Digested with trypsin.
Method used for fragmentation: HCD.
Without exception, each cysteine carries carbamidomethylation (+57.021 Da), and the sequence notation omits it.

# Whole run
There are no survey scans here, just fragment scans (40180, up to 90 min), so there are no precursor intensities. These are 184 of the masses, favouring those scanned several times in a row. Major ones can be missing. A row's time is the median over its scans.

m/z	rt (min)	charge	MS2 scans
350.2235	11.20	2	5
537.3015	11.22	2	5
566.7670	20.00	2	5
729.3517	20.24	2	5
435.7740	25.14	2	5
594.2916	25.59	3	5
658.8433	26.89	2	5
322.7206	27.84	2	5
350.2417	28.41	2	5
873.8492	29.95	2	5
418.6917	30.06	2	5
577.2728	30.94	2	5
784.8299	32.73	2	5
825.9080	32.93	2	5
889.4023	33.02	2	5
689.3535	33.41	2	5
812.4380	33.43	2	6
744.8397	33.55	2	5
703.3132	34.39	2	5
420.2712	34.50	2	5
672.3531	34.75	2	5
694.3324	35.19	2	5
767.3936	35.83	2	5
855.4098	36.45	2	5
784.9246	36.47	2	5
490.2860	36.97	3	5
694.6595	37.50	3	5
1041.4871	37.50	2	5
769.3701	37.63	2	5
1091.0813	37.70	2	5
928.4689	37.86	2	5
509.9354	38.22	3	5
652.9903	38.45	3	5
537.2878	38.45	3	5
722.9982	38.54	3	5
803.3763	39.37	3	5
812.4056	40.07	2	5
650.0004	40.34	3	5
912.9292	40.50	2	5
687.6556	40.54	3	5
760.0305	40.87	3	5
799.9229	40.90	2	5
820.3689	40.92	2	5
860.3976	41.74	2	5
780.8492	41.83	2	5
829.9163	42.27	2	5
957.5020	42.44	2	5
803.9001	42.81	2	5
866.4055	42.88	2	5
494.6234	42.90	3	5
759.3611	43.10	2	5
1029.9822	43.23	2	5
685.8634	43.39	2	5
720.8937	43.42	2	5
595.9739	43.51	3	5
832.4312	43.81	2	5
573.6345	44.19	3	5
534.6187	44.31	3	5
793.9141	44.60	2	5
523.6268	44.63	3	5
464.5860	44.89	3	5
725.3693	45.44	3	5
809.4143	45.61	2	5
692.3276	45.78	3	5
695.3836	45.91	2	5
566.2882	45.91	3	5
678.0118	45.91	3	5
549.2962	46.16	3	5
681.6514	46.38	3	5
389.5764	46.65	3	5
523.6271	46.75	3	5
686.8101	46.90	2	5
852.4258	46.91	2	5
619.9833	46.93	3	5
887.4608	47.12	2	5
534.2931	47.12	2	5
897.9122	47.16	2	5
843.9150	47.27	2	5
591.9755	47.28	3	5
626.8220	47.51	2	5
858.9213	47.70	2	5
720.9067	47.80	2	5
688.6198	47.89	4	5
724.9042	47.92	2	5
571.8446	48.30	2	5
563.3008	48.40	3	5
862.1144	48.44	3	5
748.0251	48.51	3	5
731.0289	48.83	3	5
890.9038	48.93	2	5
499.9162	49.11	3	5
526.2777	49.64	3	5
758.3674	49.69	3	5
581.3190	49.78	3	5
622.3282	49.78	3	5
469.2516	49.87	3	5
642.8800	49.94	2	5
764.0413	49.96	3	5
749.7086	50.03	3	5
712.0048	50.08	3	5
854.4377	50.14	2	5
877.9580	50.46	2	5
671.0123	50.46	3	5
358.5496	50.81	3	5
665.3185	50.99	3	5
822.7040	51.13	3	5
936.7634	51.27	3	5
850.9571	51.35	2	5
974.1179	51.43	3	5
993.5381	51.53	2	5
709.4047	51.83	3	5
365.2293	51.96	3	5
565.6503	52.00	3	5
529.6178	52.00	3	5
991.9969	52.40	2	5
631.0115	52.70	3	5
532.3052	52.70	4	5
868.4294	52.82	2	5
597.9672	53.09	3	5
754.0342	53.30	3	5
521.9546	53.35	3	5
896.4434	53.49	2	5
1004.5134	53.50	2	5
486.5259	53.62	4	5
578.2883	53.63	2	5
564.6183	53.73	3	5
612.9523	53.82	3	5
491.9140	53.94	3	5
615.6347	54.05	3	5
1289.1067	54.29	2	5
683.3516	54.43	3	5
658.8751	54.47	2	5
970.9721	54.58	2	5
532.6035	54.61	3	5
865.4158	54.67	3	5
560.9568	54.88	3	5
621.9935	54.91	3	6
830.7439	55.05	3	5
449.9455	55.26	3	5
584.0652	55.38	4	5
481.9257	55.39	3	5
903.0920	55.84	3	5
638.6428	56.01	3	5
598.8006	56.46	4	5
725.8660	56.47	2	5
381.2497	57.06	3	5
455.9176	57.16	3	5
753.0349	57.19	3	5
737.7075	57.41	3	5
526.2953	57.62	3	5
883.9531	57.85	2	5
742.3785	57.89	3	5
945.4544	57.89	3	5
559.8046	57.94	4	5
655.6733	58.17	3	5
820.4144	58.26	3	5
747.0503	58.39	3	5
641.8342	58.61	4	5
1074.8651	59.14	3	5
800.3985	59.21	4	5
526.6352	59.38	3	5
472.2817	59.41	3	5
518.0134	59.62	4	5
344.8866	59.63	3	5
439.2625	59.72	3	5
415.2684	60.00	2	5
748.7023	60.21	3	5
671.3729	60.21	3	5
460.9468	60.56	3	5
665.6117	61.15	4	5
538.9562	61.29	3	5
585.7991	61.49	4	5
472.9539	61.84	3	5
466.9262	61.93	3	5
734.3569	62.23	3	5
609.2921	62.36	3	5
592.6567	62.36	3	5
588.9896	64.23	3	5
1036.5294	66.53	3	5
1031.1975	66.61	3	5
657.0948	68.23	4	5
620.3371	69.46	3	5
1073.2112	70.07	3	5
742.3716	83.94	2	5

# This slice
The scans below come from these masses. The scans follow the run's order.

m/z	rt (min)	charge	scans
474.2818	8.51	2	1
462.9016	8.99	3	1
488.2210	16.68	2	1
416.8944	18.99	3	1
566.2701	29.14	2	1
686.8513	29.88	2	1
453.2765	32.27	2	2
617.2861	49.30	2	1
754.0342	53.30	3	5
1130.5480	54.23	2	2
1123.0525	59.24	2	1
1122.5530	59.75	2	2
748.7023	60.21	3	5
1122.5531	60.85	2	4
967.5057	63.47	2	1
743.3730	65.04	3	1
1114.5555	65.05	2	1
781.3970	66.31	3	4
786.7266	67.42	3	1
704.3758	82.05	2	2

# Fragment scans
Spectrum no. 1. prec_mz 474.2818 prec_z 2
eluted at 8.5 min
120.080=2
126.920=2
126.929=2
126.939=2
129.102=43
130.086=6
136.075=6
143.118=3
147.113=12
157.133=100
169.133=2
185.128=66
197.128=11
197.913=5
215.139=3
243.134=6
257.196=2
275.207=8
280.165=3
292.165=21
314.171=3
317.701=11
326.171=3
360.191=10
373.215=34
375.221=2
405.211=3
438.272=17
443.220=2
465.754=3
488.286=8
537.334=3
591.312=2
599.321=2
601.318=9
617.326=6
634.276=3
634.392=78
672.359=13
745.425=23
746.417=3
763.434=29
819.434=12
Peak labels: 147.113 y1 +K; 275.207 y2 +K; 438.272 y3 +Y; 537.334 y4 +V; 634.392 y5 +P; 317.701 y5 2+; 763.434 y6 +E; 185.128 b2 +AL; 314.171 b3 +E; 129.102 y1-H2O; 130.086 y1-NH3; 257.196 y2-H2O; 745.425 y6-H2O; 373.215 y6-H2O 2+; 157.133 a2; 169.133 int PV-CO; 197.128 int PV; 215.139 int LE-CO; 243.134 int LE; 292.165 int YK; 326.171 int EPV; 360.191 int PVY; 488.286 int PVYK; 136.075 Imm-Y
Rank 1: ALEPVYKK
Certainty: 99%

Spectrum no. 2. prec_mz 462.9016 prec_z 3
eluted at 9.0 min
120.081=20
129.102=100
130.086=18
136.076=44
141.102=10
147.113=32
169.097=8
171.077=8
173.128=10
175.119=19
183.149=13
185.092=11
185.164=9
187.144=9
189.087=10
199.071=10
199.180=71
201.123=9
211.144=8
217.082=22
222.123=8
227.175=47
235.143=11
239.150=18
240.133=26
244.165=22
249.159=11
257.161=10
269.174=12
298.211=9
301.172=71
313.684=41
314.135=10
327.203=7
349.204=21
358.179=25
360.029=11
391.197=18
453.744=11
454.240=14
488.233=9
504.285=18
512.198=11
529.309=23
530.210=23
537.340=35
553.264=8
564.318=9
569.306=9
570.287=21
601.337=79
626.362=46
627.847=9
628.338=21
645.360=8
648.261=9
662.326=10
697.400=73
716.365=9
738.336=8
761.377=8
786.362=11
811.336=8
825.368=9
Peak labels: 147.113 y1 +K; 244.165 y2 +P; 391.197 y3 +M(+15.99); 504.285 y4 +I; 601.337 y5 +P; 301.172 y5 2+; 716.365 y6 +D; 257.161 b2 +KQ; 570.287 b5 +PSE; 786.362 b7 +TD; 129.102 y1-H2O; 130.086 y1-NH3; 327.203 y3-CH4SO; 537.340 y5-CH4SO; 269.174 y5-CH4SO 2+; 239.150 b2-H2O; 240.133 b2-NH3; 120.081 b2-H2O 2+; 169.097 b3-NH3 2+; 553.264 b5-NH3; 314.135 int PSE; 358.179 int PIM(+15.99); 530.210 int PSETD
Rank 1: KQPSETDPIM(+15.99)PK
Certainty: 99%

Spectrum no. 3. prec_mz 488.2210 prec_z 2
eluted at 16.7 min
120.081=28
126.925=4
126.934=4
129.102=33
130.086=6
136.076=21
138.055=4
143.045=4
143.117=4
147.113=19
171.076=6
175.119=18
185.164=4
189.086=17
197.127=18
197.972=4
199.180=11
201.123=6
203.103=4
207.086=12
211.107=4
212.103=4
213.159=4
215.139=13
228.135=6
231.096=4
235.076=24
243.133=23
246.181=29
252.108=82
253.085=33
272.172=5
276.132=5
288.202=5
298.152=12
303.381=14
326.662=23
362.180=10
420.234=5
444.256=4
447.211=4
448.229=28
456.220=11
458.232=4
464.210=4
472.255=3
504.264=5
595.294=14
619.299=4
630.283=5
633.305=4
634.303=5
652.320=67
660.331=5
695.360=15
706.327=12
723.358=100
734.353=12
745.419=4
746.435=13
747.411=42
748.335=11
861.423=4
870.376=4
Peak labels: 253.085 y2 +M(+15.99)S; 252.108 b2 +HN; 448.229 b4 +PV; 595.294 b5 +F; 298.152 b5 2+; 652.320 b6 +G; 326.662 b6 2+; 723.358 b7 +A; 362.180 b7 2+; 189.086 y2-CH4SO; 235.076 y2-H2O; 464.210 y5-CH4SO; 660.331 y7-CH4SO; 634.303 b6-H2O; 706.327 b7-NH3; 420.234 a4; 695.360 a7; 456.220 prec-CH4SO 2+; 197.127 int PV; 212.103 int NP; 276.132 int FGA; 472.255 int PVFGA; 120.081 Imm-F
Rank 1: HNPVFGAM(+15.99)S
Certainty: 99%

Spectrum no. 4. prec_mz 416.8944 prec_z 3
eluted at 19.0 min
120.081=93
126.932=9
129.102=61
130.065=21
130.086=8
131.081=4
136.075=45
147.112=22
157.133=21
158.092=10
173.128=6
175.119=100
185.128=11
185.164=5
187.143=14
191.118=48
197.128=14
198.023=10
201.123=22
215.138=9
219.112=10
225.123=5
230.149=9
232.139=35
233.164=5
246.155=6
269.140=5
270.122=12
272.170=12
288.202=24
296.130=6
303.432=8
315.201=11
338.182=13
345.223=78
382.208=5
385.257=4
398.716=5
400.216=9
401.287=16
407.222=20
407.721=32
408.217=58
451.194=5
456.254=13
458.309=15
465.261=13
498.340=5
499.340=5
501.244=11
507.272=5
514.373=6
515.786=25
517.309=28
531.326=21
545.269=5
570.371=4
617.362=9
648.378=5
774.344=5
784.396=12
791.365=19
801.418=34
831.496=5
Peak labels: 175.119 y1 +R; 232.139 y2 +G; 345.223 y3 +L; 458.309 y4 +L; 801.418 y7 +DNN; 465.261 y8 2+ +K; 515.786 y9 2+ +T; 219.112 b2 +AF; 791.365 b7; 158.092 y1-NH3; 784.396 y7-NH3; 456.254 y8-H2O 2+; 507.272 y9-NH3 2+; 545.269 b5-H2O; 774.344 b7-NH3; 191.118 a2; 230.149 int TK; 120.081 Imm-F
Rank 1: AFTKDNNLLGR
Certainty: 99%

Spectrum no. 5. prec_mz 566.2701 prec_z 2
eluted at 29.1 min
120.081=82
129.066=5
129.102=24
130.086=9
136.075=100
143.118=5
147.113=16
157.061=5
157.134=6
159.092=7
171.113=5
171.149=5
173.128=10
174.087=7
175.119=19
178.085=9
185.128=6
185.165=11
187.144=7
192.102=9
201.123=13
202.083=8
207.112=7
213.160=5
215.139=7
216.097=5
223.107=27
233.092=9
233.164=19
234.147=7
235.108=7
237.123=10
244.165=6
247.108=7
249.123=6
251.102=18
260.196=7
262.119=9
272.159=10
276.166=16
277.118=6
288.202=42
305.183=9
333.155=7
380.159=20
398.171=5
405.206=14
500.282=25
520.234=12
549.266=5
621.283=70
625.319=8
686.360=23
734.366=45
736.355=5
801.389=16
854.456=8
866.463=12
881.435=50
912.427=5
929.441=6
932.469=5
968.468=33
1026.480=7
Peak labels: 175.119 y1 +R; 276.166 y2 +T; 405.206 y3 +E; 520.234 y4 +D; 621.283 y5 +T; 734.366 y6 +I; 881.435 y7 +F; 968.468 y8 +S; 251.102 b2 +YS; 398.171 b3 +F; 233.092 b2-H2O; 380.159 b3-H2O; 223.107 a2; 187.144 int IT-CO; 207.112 int SF-CO; 215.139 int IT; 235.108 int SF; 120.081 Imm-F; 136.075 Imm-Y
Rank 1: YSFITDETR
Certainty: 99%

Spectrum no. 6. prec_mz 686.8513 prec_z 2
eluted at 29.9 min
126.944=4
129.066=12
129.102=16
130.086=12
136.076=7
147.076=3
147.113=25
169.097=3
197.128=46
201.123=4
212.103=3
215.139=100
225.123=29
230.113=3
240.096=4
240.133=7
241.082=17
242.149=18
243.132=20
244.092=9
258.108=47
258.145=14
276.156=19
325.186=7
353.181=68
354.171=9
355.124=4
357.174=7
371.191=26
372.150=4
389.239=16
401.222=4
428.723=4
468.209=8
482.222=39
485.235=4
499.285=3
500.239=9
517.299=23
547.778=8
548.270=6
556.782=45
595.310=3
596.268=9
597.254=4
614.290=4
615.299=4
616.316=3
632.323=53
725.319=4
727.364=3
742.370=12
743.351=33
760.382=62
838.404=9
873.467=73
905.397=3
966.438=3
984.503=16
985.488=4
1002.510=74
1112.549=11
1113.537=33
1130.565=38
Peak labels: 147.113 y1 +K; 276.156 y2 +E; 389.239 y3 +L; 517.299 y4 +Q; 632.323 y5 +D; 760.382 y6 +Q; 873.467 y7 +L; 1002.510 y8 +E; 1130.565 y9 +Q; 243.132 b2 +EI; 371.191 b3 +Q; 500.239 b4 +E; 129.102 y1-H2O; 130.086 y1-NH3; 258.145 y2-H2O; 499.285 y4-H2O; 615.299 y5-NH3; 742.370 y6-H2O; 743.351 y6-NH3; 428.723 y7-NH3 2+; 984.503 y8-H2O; 985.488 y8-NH3; 1112.549 y9-H2O; 1113.537 y9-NH3; 556.782 y9-H2O 2+; 225.123 b2-H2O; 353.181 b3-H2O; 354.171 b3-NH3; 482.222 b4-H2O; 595.310 b5-H2O; 215.139 a2; 230.113 int QE-CO; 240.096 int QE-H2O; 242.149 int IQ; 244.092 int QD; 258.108 int QE; 357.174 int LQD; 372.150 int QDQ; 485.235 int LQDQ
Rank 1: EIQELQDQLEK
Certainty: 99%

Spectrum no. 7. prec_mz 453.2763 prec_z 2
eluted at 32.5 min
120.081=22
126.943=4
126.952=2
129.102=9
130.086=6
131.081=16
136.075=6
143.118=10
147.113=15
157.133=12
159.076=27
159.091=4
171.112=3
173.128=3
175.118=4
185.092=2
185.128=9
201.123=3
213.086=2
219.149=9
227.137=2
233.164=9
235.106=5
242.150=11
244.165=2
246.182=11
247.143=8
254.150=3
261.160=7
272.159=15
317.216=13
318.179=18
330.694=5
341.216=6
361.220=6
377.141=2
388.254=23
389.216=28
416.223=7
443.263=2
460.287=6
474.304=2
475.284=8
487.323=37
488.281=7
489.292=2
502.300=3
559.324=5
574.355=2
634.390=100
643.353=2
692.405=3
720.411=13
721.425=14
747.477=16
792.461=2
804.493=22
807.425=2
Peak labels: 147.113 y1 +K; 246.182 y2 +V; 317.216 y3 +A; 388.254 y4 +A; 487.323 y5 +V; 244.165 y5 2+; 634.390 y6 +F; 747.477 y7 +I; 804.493 y8 +G; 159.076 b2 +TG; 272.159 b3 +I; 129.102 y1-H2O; 130.086 y1-NH3; 254.150 b3-H2O; 131.081 a2; 143.118 int GI-CO; 171.112 int GI; 219.149 int FV-CO; 233.164 int IF-CO; 242.150 int VAA; 247.143 int FV; 261.160 int IF; 318.179 int GIF; 341.216 int VAAV; 389.216 int FVAA; 120.081 Imm-F
Rank 1: TGIFVAAVK
Certainty: 99%
Another precursor seems to contribute: LAFVGVTAK, 2+, precursor 453.28. Ions: 185.128 b2; 475.284 y5; 574.355 y6; 721.425 y7; 792.461 y8

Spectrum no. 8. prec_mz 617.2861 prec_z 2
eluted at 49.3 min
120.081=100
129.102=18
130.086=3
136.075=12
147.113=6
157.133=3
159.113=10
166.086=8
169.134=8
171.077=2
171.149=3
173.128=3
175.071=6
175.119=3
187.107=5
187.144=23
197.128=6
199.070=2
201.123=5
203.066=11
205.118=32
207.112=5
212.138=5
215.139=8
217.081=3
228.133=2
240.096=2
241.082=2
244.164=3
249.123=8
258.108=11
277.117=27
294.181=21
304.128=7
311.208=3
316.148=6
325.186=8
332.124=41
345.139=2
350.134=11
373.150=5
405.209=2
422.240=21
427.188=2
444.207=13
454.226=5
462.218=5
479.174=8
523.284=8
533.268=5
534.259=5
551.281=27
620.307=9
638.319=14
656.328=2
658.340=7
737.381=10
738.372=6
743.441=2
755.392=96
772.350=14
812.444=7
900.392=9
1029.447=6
Peak labels: 205.118 y2 +SV; 462.218 y4 +QE; 658.340 y6 +PV; 755.392 y7 +P; 203.066 b2 +DS; 350.134 b3 +F; 479.174 b4 +E; 772.350 b7 +PPV; 1029.447 b9 +QE; 187.107 y2-H2O; 316.148 y3-H2O; 444.207 y4-H2O; 737.381 y7-H2O; 738.372 y7-NH3; 332.124 b3-H2O; 175.071 a2; 169.134 int PV-CO; 197.128 int PV; 199.070 int ES-H2O; 217.081 int ES; 228.133 int VQ; 240.096 int QE-H2O; 249.123 int FE-CO; 258.108 int QE; 277.117 int FE; 294.181 int PPV; 325.186 int PVQ; 345.139 int QES; 422.240 int PPVQ; 454.226 int PVQE; 551.281 int PPVQE; 120.081 Imm-F
Rank 1: DSFEPPVQESV
Certainty: 99%

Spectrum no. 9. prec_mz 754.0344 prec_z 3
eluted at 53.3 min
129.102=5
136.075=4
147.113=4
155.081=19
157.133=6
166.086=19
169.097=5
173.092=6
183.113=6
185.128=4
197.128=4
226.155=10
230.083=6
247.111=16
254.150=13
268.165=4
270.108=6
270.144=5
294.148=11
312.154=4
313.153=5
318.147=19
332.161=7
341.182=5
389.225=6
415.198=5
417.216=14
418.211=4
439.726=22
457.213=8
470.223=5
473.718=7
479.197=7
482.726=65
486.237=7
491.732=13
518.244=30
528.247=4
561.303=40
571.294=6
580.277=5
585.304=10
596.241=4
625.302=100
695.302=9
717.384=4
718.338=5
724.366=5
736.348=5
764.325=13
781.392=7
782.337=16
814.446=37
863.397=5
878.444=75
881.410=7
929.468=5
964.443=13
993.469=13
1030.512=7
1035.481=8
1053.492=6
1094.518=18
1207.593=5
Peak labels: 147.113 y1 +K; 294.148 y2 +M(+15.99); 457.213 y3 +Y; 528.247 y4 +A; 625.302 y5 +P; 313.153 y5 2+; 724.366 y6 +V; 781.392 y7 +G; 878.444 y8 +P; 439.726 y8 2+; 993.469 y9 +D; 1094.518 y10 +T; 1207.593 y11 +I; 247.111 b2 +VM(+15.99); 318.147 b3 +A; 417.216 b4 +V; 580.277 b5 +Y; 695.302 b6 +D; 782.337 b7 +S; 881.410 b8 +V; 1053.492 b10 +TA; 129.102 y1-H2O; 561.303 y5-CH4SO; 814.446 y8-CH4SO; 929.468 y9-CH4SO; 1030.512 y10-CH4SO; 183.113 b2-CH4SO; 254.150 b3-CH4SO; 718.338 b7-CH4SO; 764.325 b7-H2O; 863.397 b8-H2O; 964.443 b9-H2O; 1035.481 b10-H2O; 155.081 int PG; 157.133 int AI-CO; 169.097 int PA; 173.092 int TA; 185.128 int AI; 197.128 int VP; 268.165 int VPA; 270.108 int DPG; 332.161 int PAY; 479.197 int PAYM(+15.99); 585.304 int PGVPAY; 136.075 Imm-Y
Rank 1: VM(+15.99)AVYDSVTAITDPGVPAYM(+15.99)K
Certainty: 99%

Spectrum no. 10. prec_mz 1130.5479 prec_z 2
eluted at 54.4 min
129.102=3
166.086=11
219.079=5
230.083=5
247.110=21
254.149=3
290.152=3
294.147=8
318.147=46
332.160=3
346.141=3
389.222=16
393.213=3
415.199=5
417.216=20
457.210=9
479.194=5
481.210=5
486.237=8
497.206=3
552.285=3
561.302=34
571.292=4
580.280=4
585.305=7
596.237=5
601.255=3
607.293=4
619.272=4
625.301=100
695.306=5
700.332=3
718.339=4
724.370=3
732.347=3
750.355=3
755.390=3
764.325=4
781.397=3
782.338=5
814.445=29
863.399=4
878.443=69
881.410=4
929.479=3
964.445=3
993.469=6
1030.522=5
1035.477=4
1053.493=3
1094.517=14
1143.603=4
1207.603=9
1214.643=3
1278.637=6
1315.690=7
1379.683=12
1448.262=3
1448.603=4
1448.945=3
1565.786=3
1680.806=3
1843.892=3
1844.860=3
Same neutral mass as scan 9, at another charge. Recurring here: that scan's y3, y5, y6, y7, y8, y9, y10 and y11.
Peak labels: 294.147 y2 +M(+15.99)K; 457.210 y3 +Y; 625.301 y5 +PA; 724.370 y6 +V; 781.397 y7 +G; 878.443 y8 +P; 993.469 y9 +D; 1094.517 y10 +T; 1207.603 y11 +I; 1278.637 y12 +A; 1379.683 y13 +T; 1565.786 y15 +SV; 1680.806 y16 +D; 247.110 b2 +VM(+15.99); 318.147 b3 +A; 417.216 b4 +V; 580.280 b5 +Y; 695.306 b6 +D; 782.338 b7 +S; 881.410 b8 +V; 1053.493 b10 +TA; 129.102 y1-H2O; 393.213 y3-CH4SO; 561.302 y5-CH4SO; 814.445 y8-CH4SO; 1030.522 y10-CH4SO; 1143.603 y11-CH4SO; 1214.643 y12-CH4SO; 1315.690 y13-CH4SO; 254.149 b3-CH4SO; 718.339 b7-CH4SO; 764.325 b7-H2O; 863.399 b8-H2O; 964.445 b9-H2O; 1035.477 b10-H2O; 290.152 a3; 389.222 a4; 552.285 a5; 219.079 int M(+15.99)A; 332.160 int PAY; 479.194 int PAYM(+15.99); 481.210 int M(+15.99)AVY; 585.305 int PGVPAY
Rank 1: VM(+15.99)AVYDSVTAITDPGVPAYM(+15.99)K
Certainty: 99%

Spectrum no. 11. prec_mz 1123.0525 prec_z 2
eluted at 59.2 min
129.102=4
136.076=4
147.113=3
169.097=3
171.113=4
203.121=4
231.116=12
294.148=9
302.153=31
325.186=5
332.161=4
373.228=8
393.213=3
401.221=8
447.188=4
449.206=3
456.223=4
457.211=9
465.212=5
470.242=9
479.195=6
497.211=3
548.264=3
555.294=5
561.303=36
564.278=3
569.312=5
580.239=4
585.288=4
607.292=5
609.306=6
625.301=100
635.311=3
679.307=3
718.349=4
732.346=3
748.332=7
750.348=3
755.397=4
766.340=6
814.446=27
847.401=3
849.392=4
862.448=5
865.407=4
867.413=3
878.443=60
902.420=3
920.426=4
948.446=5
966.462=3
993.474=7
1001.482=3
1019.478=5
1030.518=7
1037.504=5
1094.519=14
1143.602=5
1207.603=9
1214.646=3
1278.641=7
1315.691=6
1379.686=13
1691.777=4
Peak labels: 147.113 y1 +K; 294.148 y2 +M(+15.99); 457.211 y3 +Y; 625.301 y5 +PA; 878.443 y8 +PGV; 993.474 y9 +D; 1094.519 y10 +T; 1207.603 y11 +I; 1278.641 y12 +A; 1379.686 y13 +T; 231.116 b2 +VM; 302.153 b3 +A; 401.221 b4 +V; 679.307 b6 +YD; 766.340 b7 +S; 865.407 b8 +V; 966.462 b9 +T; 1037.504 b10 +A; 129.102 y1-H2O; 393.213 y3-CH4SO; 561.303 y5-CH4SO; 814.446 y8-CH4SO; 1030.518 y10-CH4SO; 1143.602 y11-CH4SO; 1214.646 y12-CH4SO; 1315.691 y13-CH4SO; 748.332 b7-H2O; 847.401 b8-H2O; 948.446 b9-H2O; 1019.478 b10-H2O; 203.121 a2; 373.228 a4; 169.097 int PA; 171.113 int AV; 325.186 int GVPA; 332.161 int PAY; 449.206 int AVYD; 479.195 int PAYM(+15.99); 136.076 Imm-Y
Rank 1: VMAVYDSVTAITDPGVPAYM(+15.99)K with an M+1 precursor
Certainty: 99%

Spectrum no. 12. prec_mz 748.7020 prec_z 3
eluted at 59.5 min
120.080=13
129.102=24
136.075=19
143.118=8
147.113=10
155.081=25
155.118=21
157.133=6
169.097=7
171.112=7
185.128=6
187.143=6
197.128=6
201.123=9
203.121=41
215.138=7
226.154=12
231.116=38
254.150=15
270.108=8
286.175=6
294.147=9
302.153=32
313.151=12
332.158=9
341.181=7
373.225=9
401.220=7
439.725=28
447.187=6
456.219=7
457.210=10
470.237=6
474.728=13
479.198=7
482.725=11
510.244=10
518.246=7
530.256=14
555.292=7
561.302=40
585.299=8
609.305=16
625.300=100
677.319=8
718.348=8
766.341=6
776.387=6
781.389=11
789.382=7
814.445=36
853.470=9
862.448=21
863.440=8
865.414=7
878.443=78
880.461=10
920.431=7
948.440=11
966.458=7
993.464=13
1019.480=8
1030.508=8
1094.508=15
Against scan 10, the neutral mass is about 16.00 Da lighter. Shared peaks include that scan's y2, y3, y5, y7, y8, y9 and y10. Shifted by that mass: scan 10's b2 to 231.116, b3 to 302.153, b4 to 401.220, b7 to 766.341, b8 to 865.414.
Peak labels: 147.113 y1 +K; 294.147 y2 +M(+15.99); 457.210 y3 +Y; 625.300 y5 +PA; 313.151 y5 2+; 781.389 y7 +GV; 878.443 y8 +P; 439.725 y8 2+; 993.464 y9 +D; 1094.508 y10 +T; 231.116 b2 +VM; 302.153 b3 +A; 401.220 b4 +V; 766.341 b7 +YDS; 865.414 b8 +V; 966.458 b9 +T; 129.102 y1-H2O; 561.302 y5-CH4SO; 814.445 y8-CH4SO; 948.440 b9-H2O; 1019.480 b10-H2O; 203.121 a2; 373.225 a4; 143.118 int AV-CO; 155.081 int PG; 157.133 int AI-CO; 169.097 int PA; 171.112 int AV; 185.128 int AI; 187.143 int IT-CO; 197.128 int VP; 201.123 int VT; 215.138 int IT; 254.150 int PGV; 270.108 int DPG; 286.175 int TAI; 332.158 int PAY; 585.299 int PGVPAY; 136.075 Imm-Y
Rank 1: VMAVYDSVTAITDPGVPAYM(+15.99)K
Certainty: 99%

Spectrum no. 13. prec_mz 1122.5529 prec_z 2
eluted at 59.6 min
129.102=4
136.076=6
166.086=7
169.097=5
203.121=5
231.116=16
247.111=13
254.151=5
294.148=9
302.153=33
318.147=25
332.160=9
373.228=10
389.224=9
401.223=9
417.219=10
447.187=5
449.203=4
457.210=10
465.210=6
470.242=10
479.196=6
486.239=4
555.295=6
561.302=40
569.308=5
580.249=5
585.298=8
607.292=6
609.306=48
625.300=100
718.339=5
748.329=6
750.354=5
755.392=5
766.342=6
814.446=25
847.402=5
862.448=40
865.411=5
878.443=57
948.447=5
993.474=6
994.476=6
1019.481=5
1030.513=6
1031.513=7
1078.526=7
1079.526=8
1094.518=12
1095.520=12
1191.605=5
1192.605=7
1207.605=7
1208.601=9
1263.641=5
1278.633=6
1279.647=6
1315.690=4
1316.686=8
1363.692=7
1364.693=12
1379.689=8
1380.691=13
Same neutral mass as scan 12, in a different charge state and at about the same time. Shared peaks include scan 12's b7, b8, y2, y3, y5, y8, y9 and y10.
Peak labels: 294.148 y2 +M(+15.99)K; 457.210 y3 +Y; 625.300 y5 +PA; 878.443 y8 +PGV; 993.474 y9 +D; 1094.518 y10 +T; 1207.605 y11 +I; 1278.633 y12 +A; 1379.689 y13 +T; 231.116 b2 +VM; 302.153 b3 +A; 401.223 b4 +V; 766.342 b7 +YDS; 865.411 b8 +V; 129.102 y1-H2O; 561.302 y5-CH4SO; 814.446 y8-CH4SO; 1030.513 y10-CH4SO; 1315.690 y13-CH4SO; 748.329 b7-H2O; 847.402 b8-H2O; 948.447 b9-H2O; 1019.481 b10-H2O; 203.121 a2; 373.228 a4; 169.097 int PA; 254.151 int PGV; 332.160 int PAY; 449.203 int AVYD; 479.196 int PAYM(+15.99); 585.298 int PGVPAY; 136.076 Imm-Y; 994.476 y9 M+1; 1031.513 y10-CH4SO M+1; 1095.520 y10 M+1; 1208.601 y11 M+1; 1279.647 y12 M+1
Rank 1: VMAVYDSVTAITDPGVPAYM(+15.99)K
Certainty: 99%

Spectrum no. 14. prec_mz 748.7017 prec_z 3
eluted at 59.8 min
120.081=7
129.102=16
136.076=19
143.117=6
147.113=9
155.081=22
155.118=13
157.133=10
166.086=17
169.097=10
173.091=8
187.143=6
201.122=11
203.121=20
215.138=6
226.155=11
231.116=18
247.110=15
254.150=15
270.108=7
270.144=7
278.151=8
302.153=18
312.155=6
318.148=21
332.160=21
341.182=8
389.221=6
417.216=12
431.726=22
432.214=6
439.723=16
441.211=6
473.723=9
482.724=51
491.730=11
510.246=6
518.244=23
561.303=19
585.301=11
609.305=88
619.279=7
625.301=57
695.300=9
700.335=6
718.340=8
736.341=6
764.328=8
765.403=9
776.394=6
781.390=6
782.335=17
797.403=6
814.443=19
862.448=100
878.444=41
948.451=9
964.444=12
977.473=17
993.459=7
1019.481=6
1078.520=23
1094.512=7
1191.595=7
Relative to scan 10, the neutral mass is about 16.00 Da lighter. Recurring here: scan 10's b2, b3, b4, b6 and b7. Shifted by that mass: that scan's y2 to 278.151, y3 to 441.211, y5 to 609.305, y8 to 862.448, y9 to 977.473.
Peak labels: 147.113 y1 +K; 278.151 y2 +M; 441.211 y3 +Y; 609.305 y5 +PA; 862.448 y8 +PGV; 431.726 y8 2+; 977.473 y9 +D; 1078.520 y10 +T; 1191.595 y11 +I; 247.110 b2 +VM(+15.99); 318.148 b3 +A; 417.216 b4 +V; 695.300 b6 +YD; 782.335 b7 +S; 129.102 y1-H2O; 254.150 b3-CH4SO; 718.340 b7-CH4SO; 764.328 b7-H2O; 964.444 b9-H2O; 389.221 a4; 270.108 int DPG; 332.160 int PAY; 585.301 int PGVPAY; 136.076 Imm-Y
Rank 1: VM(+15.99)AVYDSVTAITDPGVPAYMK
Certainty: 99%

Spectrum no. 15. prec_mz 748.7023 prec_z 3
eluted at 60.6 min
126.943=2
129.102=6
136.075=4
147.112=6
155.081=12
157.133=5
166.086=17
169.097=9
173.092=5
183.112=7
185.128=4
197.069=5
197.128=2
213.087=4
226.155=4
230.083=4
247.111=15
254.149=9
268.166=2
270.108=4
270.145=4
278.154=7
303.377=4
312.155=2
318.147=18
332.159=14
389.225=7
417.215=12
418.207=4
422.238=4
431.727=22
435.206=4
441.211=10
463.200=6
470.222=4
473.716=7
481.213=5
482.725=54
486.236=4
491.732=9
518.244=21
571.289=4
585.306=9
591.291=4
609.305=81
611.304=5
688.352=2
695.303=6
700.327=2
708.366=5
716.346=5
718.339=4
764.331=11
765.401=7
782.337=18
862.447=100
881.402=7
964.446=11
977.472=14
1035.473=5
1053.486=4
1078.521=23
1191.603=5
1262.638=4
The same precursor as scan 14. The peaks in common include that scan's y2, y3, y5, y8, y8 2+, y9, y10 and y11.
Peak labels: 147.112 y1 +K; 278.154 y2 +M; 441.211 y3 +Y; 609.305 y5 +PA; 708.366 y6 +V; 765.401 y7 +G; 862.447 y8 +P; 431.727 y8 2+; 977.472 y9 +D; 1078.521 y10 +T; 1191.603 y11 +I; 1262.638 y12 +A; 247.111 b2 +VM(+15.99); 318.147 b3 +A; 417.215 b4 +V; 695.303 b6 +YD; 782.337 b7 +S; 881.402 b8 +V; 1053.486 b10 +TA; 129.102 y1-H2O; 183.112 b2-CH4SO; 254.149 b3-CH4SO; 718.339 b7-CH4SO; 764.331 b7-H2O; 964.446 b9-H2O; 1035.473 b10-H2O; 155.081 int PG; 157.133 int AI-CO; 169.097 int PA; 173.092 int TA; 185.128 int AI; 197.128 int VP; 213.087 int DP; 268.166 int VPA; 270.108 int DPG; 332.159 int PAY; 422.238 int PGVPA; 463.200 int PAYM; 481.213 int M(+15.99)AVY; 136.075 Imm-Y
Rank 1: VM(+15.99)AVYDSVTAITDPGVPAYMK
Certainty: 99%

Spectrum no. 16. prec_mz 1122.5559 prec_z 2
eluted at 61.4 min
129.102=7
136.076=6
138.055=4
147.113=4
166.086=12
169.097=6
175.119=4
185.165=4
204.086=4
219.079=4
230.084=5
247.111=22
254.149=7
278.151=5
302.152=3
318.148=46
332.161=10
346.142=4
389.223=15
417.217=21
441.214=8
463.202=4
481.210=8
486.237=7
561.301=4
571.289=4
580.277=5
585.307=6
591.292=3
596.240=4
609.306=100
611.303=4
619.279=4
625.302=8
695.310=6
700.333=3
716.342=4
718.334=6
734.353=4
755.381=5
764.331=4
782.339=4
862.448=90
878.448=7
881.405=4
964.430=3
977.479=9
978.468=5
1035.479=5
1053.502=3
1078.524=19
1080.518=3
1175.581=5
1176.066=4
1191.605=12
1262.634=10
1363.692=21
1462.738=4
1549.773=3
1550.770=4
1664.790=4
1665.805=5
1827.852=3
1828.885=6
The same neutral mass as scan 15, at another charge. Shared peaks include scan 15's y2, y3, y5, y8, y9, y10, y11 and y12.
Peak labels: 147.113 y1 +K; 278.151 y2 +M; 441.214 y3 +Y; 609.306 y5 +PA; 862.448 y8 +PGV; 977.479 y9 +D; 1078.524 y10 +T; 1191.605 y11 +I; 1262.634 y12 +A; 1363.692 y13 +T; 1462.738 y14 +V; 1549.773 y15 +S; 1664.790 y16 +D; 1827.852 y17 +Y; 247.111 b2 +VM(+15.99); 318.148 b3 +A; 417.217 b4 +V; 580.277 b5 +Y; 695.310 b6 +D; 782.339 b7 +S; 881.405 b8 +V; 1053.502 b10 +TA; 129.102 y1-H2O; 254.149 b3-CH4SO; 718.334 b7-CH4SO; 764.331 b7-H2O; 964.430 b9-H2O; 1035.479 b10-H2O; 389.223 a4; 169.097 int PA; 219.079 int M(+15.99)A; 332.161 int PAY; 463.202 int PAYM; 481.210 int M(+15.99)AVY; 585.307 int PGVPAY; 136.076 Imm-Y; 1550.770 y15 M+1; 1665.805 y16 M+1
Rank 1: VM(+15.99)AVYDSVTAITDPGVPAYMK
Certainty: 99%

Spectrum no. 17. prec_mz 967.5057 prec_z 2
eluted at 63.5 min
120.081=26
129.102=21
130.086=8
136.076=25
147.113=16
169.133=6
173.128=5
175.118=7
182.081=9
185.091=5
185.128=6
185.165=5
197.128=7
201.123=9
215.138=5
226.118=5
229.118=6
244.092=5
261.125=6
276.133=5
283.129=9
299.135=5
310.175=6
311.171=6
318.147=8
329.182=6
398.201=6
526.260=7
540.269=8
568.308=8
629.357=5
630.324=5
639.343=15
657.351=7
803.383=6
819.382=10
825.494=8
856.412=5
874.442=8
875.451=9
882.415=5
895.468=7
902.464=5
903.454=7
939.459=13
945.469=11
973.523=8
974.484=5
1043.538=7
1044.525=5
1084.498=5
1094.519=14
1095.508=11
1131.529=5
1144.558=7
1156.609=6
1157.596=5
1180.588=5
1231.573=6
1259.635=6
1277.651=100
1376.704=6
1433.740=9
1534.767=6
Peak labels: 147.113 y1 +K; 895.468 y8; 1180.588 y11 +GEV; 1277.651 y12 +P; 639.343 y12 2+; 1376.704 y13 +V; 1433.740 y14 +G; 1534.767 y15 +T; 329.182 b4; 657.351 b8; 129.102 y1-H2O; 130.086 y1-NH3; 1259.635 y12-H2O; 630.324 y12-H2O 2+; 902.464 y19-NH3 2+; 311.171 b4-H2O; 540.269 b7-H2O; 629.357 a8; 169.133 int VP-CO; 185.128 int LA; 197.128 int VP; 201.123 int EV-CO; 229.118 int EV; 136.076 Imm-Y
Rank 1: LGASATGVPGEVSGYLAAWK
Certainty: 90%

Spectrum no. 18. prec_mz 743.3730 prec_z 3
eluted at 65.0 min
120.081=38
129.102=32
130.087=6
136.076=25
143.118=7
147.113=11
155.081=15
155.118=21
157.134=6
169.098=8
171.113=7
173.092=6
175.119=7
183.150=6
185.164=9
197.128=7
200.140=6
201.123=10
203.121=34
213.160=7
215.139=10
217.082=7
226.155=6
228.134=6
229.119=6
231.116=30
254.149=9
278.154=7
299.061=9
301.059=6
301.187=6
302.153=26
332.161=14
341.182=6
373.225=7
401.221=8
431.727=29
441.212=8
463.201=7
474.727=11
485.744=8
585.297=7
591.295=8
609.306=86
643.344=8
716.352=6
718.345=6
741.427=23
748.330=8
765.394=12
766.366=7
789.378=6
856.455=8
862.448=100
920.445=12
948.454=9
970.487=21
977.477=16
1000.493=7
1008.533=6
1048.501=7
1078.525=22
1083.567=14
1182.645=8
Against scan 14, this peptide measures about 15.99 Da lighter. Shared peaks include scan 14's y1, y2, y3, y5, y8, y8 2+, y9 and y10. Shifted by that mass: that scan's b3 to 302.153, b4 to 401.221.
Peak labels: 147.113 y1 +K; 278.154 y2 +M; 441.212 y3 +Y; 609.306 y5 +PA; 765.394 y7 +GV; 862.448 y8 +P; 431.727 y8 2+; 977.477 y9 +D; 1078.525 y10 +T; 231.116 b2 +VM; 302.153 b3 +A; 401.221 b4 +V; 129.102 y1-H2O; 130.087 y1-NH3; 748.330 b7-H2O; 948.454 b9-H2O; 203.121 a2; 373.225 a4; 143.118 int AV-CO; 155.081 int PG; 169.098 int PA; 171.113 int AV; 173.092 int TA; 197.128 int VP; 201.123 int VT; 215.139 int IT; 217.082 int TD; 254.149 int PGV; 332.161 int PAY; 463.201 int PAYM; 136.076 Imm-Y
Rank 1: VMAVYDSVTAITDPGVPAYMK
Certainty: 99%

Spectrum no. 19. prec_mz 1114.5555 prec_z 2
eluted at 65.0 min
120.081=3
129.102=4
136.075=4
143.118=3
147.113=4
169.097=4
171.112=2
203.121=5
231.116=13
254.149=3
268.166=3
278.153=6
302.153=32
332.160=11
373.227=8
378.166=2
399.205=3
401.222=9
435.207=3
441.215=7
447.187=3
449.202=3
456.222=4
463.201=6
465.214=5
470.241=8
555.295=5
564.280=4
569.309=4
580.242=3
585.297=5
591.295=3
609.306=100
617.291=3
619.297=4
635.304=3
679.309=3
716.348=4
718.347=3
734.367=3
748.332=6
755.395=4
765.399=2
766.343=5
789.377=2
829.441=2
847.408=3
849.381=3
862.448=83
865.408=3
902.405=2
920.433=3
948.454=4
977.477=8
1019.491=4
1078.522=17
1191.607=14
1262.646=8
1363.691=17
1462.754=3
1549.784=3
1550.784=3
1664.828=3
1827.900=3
The same neutral mass as scan 18, at another charge and at about the same time. The peaks in common include that scan's y1, y2, y3, y5, y7, y8, y9 and y10.
Peak labels: 147.113 y1 +K; 278.153 y2 +M; 441.215 y3 +Y; 609.306 y5 +PA; 765.399 y7 +GV; 862.448 y8 +P; 977.477 y9 +D; 1078.522 y10 +T; 1191.607 y11 +I; 1262.646 y12 +A; 1363.691 y13 +T; 1462.754 y14 +V; 1549.784 y15 +S; 1664.828 y16 +D; 1827.900 y17 +Y; 231.116 b2 +VM; 302.153 b3 +A; 401.222 b4 +V; 564.280 b5 +Y; 679.309 b6 +D; 766.343 b7 +S; 865.408 b8 +V; 129.102 y1-H2O; 748.332 b7-H2O; 847.408 b8-H2O; 948.454 b9-H2O; 1019.491 b10-H2O; 203.121 a2; 373.227 a4; 143.118 int AV-CO; 169.097 int PA; 171.112 int AV; 254.149 int PGV; 268.166 int VPA; 332.160 int PAY; 378.166 int VYD; 449.202 int AVYD; 463.201 int PAYM; 465.214 int MAVY; 136.075 Imm-Y; 1550.784 y15 M+1
Rank 1: VMAVYDSVTAITDPGVPAYMK
Certainty: 99%

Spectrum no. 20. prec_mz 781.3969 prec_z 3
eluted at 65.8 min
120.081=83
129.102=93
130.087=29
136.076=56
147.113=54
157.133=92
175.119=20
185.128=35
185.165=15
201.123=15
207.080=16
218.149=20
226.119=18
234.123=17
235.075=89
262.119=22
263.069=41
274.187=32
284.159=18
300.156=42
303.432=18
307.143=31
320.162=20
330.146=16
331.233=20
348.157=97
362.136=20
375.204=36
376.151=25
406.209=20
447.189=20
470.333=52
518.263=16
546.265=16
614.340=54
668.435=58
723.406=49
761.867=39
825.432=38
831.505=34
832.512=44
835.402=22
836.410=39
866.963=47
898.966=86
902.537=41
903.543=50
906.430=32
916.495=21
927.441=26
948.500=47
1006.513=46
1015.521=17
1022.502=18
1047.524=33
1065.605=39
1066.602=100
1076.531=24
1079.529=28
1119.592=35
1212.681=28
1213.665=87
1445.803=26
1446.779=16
Peak labels: 147.113 y1 +K; 218.149 y2 +A; 331.233 y3 +L; 836.410 y7; 1006.513 y9 +GI; 1119.592 y10 +L; 1445.803 y13 +PTK; 723.406 y13 2+; 825.432 y15 2+ +GM(+15.99); 898.966 y16 2+ +F; 948.500 y17 2+ +V; 1079.529 y19 2+ +DM(+15.99); 185.128 b2 +AL; 300.156 b3 +D; 447.189 b4 +M(+15.99); 546.265 b5 +V; 129.102 y1-H2O; 130.087 y1-NH3; 201.123 y2-NH3; 866.963 y16-CH4SO 2+; 916.495 y17-CH4SO 2+; 157.133 a2; 518.263 a5; 362.136 int DM(+15.99)V; 376.151 int LDM(+15.99); 120.081 Imm-F
Rank 1: ALDM(+15.99)VFGM(+15.99)PTKLGINEFDLAK
Certainty: 99%

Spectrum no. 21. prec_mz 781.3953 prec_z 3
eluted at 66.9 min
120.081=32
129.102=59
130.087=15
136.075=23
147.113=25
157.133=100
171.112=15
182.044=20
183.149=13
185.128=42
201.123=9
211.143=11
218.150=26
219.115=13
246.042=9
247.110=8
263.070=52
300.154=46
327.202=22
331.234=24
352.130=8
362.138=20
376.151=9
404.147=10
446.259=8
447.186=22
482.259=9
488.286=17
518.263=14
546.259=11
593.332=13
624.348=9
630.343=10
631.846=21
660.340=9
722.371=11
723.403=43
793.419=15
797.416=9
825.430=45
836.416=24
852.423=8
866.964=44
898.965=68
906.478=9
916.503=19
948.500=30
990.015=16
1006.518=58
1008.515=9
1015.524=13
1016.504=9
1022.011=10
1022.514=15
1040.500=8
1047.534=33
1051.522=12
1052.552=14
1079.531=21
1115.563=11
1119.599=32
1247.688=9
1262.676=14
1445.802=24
Same precursor as scan 20. Shared peaks include that scan's y9, y10, y13, y13 2+, y15 2+, y16 2+, y17 2+ and y19 2+.
Peak labels: 147.113 y1 +K; 218.150 y2 +A; 331.234 y3 +L; 446.259 y4 +D; 593.332 y5 +F; 722.371 y6 +E; 836.416 y7 +N; 1006.518 y9 +GI; 1119.599 y10 +L; 1247.688 y11 +K; 624.348 y11 2+; 1445.802 y13 +PT; 723.403 y13 2+; 825.430 y15 2+ +GM(+15.99); 898.965 y16 2+ +F; 948.500 y17 2+ +V; 1022.011 y18 2+ +M(+15.99); 1079.531 y19 2+ +D; 185.128 b2 +AL; 300.154 b3 +D; 447.186 b4 +M(+15.99); 546.259 b5 +V; 129.102 y1-H2O; 130.087 y1-NH3; 201.123 y2-NH3; 866.964 y16-CH4SO 2+; 916.503 y17-CH4SO 2+; 990.015 y18-CH4SO 2+; 1047.534 y19-CH4SO 2+; 482.259 b5-CH4SO; 157.133 a2; 518.263 a5; 171.112 int LG; 219.115 int M(+15.99)V-CO; 247.110 int M(+15.99)V; 263.070 int DM(+15.99); 327.202 int PTK; 352.130 int FGM(+15.99); 362.138 int DM(+15.99)V; 376.151 int LDM(+15.99); 120.081 Imm-F; 1022.514 y18 2+ M+1
Rank 1: ALDM(+15.99)VFGM(+15.99)PTKLGINEFDLAK
Certainty: 99%

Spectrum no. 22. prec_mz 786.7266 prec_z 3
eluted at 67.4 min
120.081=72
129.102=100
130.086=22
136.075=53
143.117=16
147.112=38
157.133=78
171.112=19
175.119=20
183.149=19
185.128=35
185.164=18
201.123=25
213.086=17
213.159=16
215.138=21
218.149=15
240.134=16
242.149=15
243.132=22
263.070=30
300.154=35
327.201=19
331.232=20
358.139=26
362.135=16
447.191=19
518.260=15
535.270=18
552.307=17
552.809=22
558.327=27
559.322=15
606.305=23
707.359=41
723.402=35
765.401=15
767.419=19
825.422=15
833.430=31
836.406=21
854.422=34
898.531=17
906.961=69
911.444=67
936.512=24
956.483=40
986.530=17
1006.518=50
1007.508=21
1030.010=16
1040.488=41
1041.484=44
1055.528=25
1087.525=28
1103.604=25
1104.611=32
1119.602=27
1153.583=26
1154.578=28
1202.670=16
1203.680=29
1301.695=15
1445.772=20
Against scan 20, the neutral mass is about 15.99 Da heavier. Shared peaks include scan 20's b4, y1, y2, y3, y7, y9, y10 and y13 2+. Shifted by that mass, divided by the ion's charge: that scan's y15 2+ to 833.430, y16 2+ to 906.961, y19 2+ to 1087.525.
Peak labels: 147.112 y1 +K; 218.149 y2 +A; 331.232 y3 +L; 836.406 y7; 1006.518 y9 +GI; 1119.602 y10 +L; 723.402 y13 2+ +PTK; 833.430 y15 2+ +GM(+31.99); 906.961 y16 2+ +F; 1030.010 y18 2+ +M(+15.99)V; 1087.525 y19 2+ +D; 185.128 b2 +AL; 300.154 b3 +D; 447.191 b4 +M(+15.99); 129.102 y1-H2O; 130.086 y1-NH3; 201.123 y2-NH3; 1055.528 y19-CH4SO 2+; 157.133 a2; 327.201 int PTK; 362.135 int DM(+15.99)V; 120.081 Imm-F
Rank 1: ALDM(+15.99)VFGM(+31.99)PTKLGINEFDLAK
Certainty: 90%

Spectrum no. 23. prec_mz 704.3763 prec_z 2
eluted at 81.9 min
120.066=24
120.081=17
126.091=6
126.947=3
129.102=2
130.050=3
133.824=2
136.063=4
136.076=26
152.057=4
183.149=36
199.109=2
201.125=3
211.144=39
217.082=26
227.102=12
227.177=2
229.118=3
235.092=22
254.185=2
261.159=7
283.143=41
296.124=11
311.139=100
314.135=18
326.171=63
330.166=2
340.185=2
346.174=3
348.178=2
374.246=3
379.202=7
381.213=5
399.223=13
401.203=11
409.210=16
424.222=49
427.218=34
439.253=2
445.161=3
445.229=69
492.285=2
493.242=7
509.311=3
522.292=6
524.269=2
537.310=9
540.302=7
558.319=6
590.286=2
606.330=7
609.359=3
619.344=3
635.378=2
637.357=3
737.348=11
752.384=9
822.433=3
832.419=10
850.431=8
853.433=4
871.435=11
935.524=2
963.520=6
Peak labels: 120.066 y1 +T; 235.092 y2 +D; 348.178 y3 +L; 445.229 y4 +P; 558.319 y5 +L; 871.435 y8 +PES; 311.139 b2 +YF; 424.222 b3 +I; 537.310 b4 +L; 850.431 b7 +PES; 963.520 b8 +L; 217.082 y2-H2O; 330.166 y3-H2O; 427.218 y4-H2O; 540.302 y5-H2O; 853.433 y8-H2O; 832.419 b7-H2O; 283.143 a2; 509.311 a4; 935.524 a8; 183.149 int LP-CO; 199.109 int PE-CO; 201.125 int SL; 211.144 int LP; 227.102 int PE; 227.177 int IL; 229.118 int LD; 261.159 int FI; 296.124 int PES-H2O; 314.135 int PES; 326.171 int PLD; 340.185 int LPE; 374.246 int FIL; 439.253 int LPLD; 524.269 int PESLP; 637.357 int PESLPL; 120.081 Imm-F; 136.076 Imm-Y
Rank 1: YFILPESLPLDT
Certainty: 99%

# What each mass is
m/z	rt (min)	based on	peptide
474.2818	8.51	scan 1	ALEPVYKK
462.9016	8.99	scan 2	KQPSETDPIM(+15.99)PK
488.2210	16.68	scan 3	HNPVFGAM(+15.99)S
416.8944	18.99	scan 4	AFTKDNNLLGR
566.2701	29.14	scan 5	YSFITDETR
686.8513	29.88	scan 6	EIQELQDQLEK
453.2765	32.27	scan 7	TGIFVAAVK
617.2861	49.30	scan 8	DSFEPPVQESV
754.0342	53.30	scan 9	VM(+15.99)AVYDSVTAITDPGVPAYM(+15.99)K
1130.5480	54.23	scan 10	VM(+15.99)AVYDSVTAITDPGVPAYM(+15.99)K
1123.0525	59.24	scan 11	VMAVYDSVTAITDPGVPAYM(+15.99)K with an M+1 precursor
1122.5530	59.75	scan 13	VMAVYDSVTAITDPGVPAYM(+15.99)K
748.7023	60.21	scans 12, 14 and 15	VM(+15.99)AVYDSVTAITDPGVPAYMK
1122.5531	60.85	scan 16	VM(+15.99)AVYDSVTAITDPGVPAYMK
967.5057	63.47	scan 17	LGASATGVPGEVSGYLAAWK
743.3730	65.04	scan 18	VMAVYDSVTAITDPGVPAYMK
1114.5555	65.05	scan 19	VMAVYDSVTAITDPGVPAYMK
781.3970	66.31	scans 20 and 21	ALDM(+15.99)VFGM(+15.99)PTKLGINEFDLAK
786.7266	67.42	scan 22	ALDM(+15.99)VFGM(+31.99)PTKLGINEFDLAK
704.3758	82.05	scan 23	YFILPESLPLDT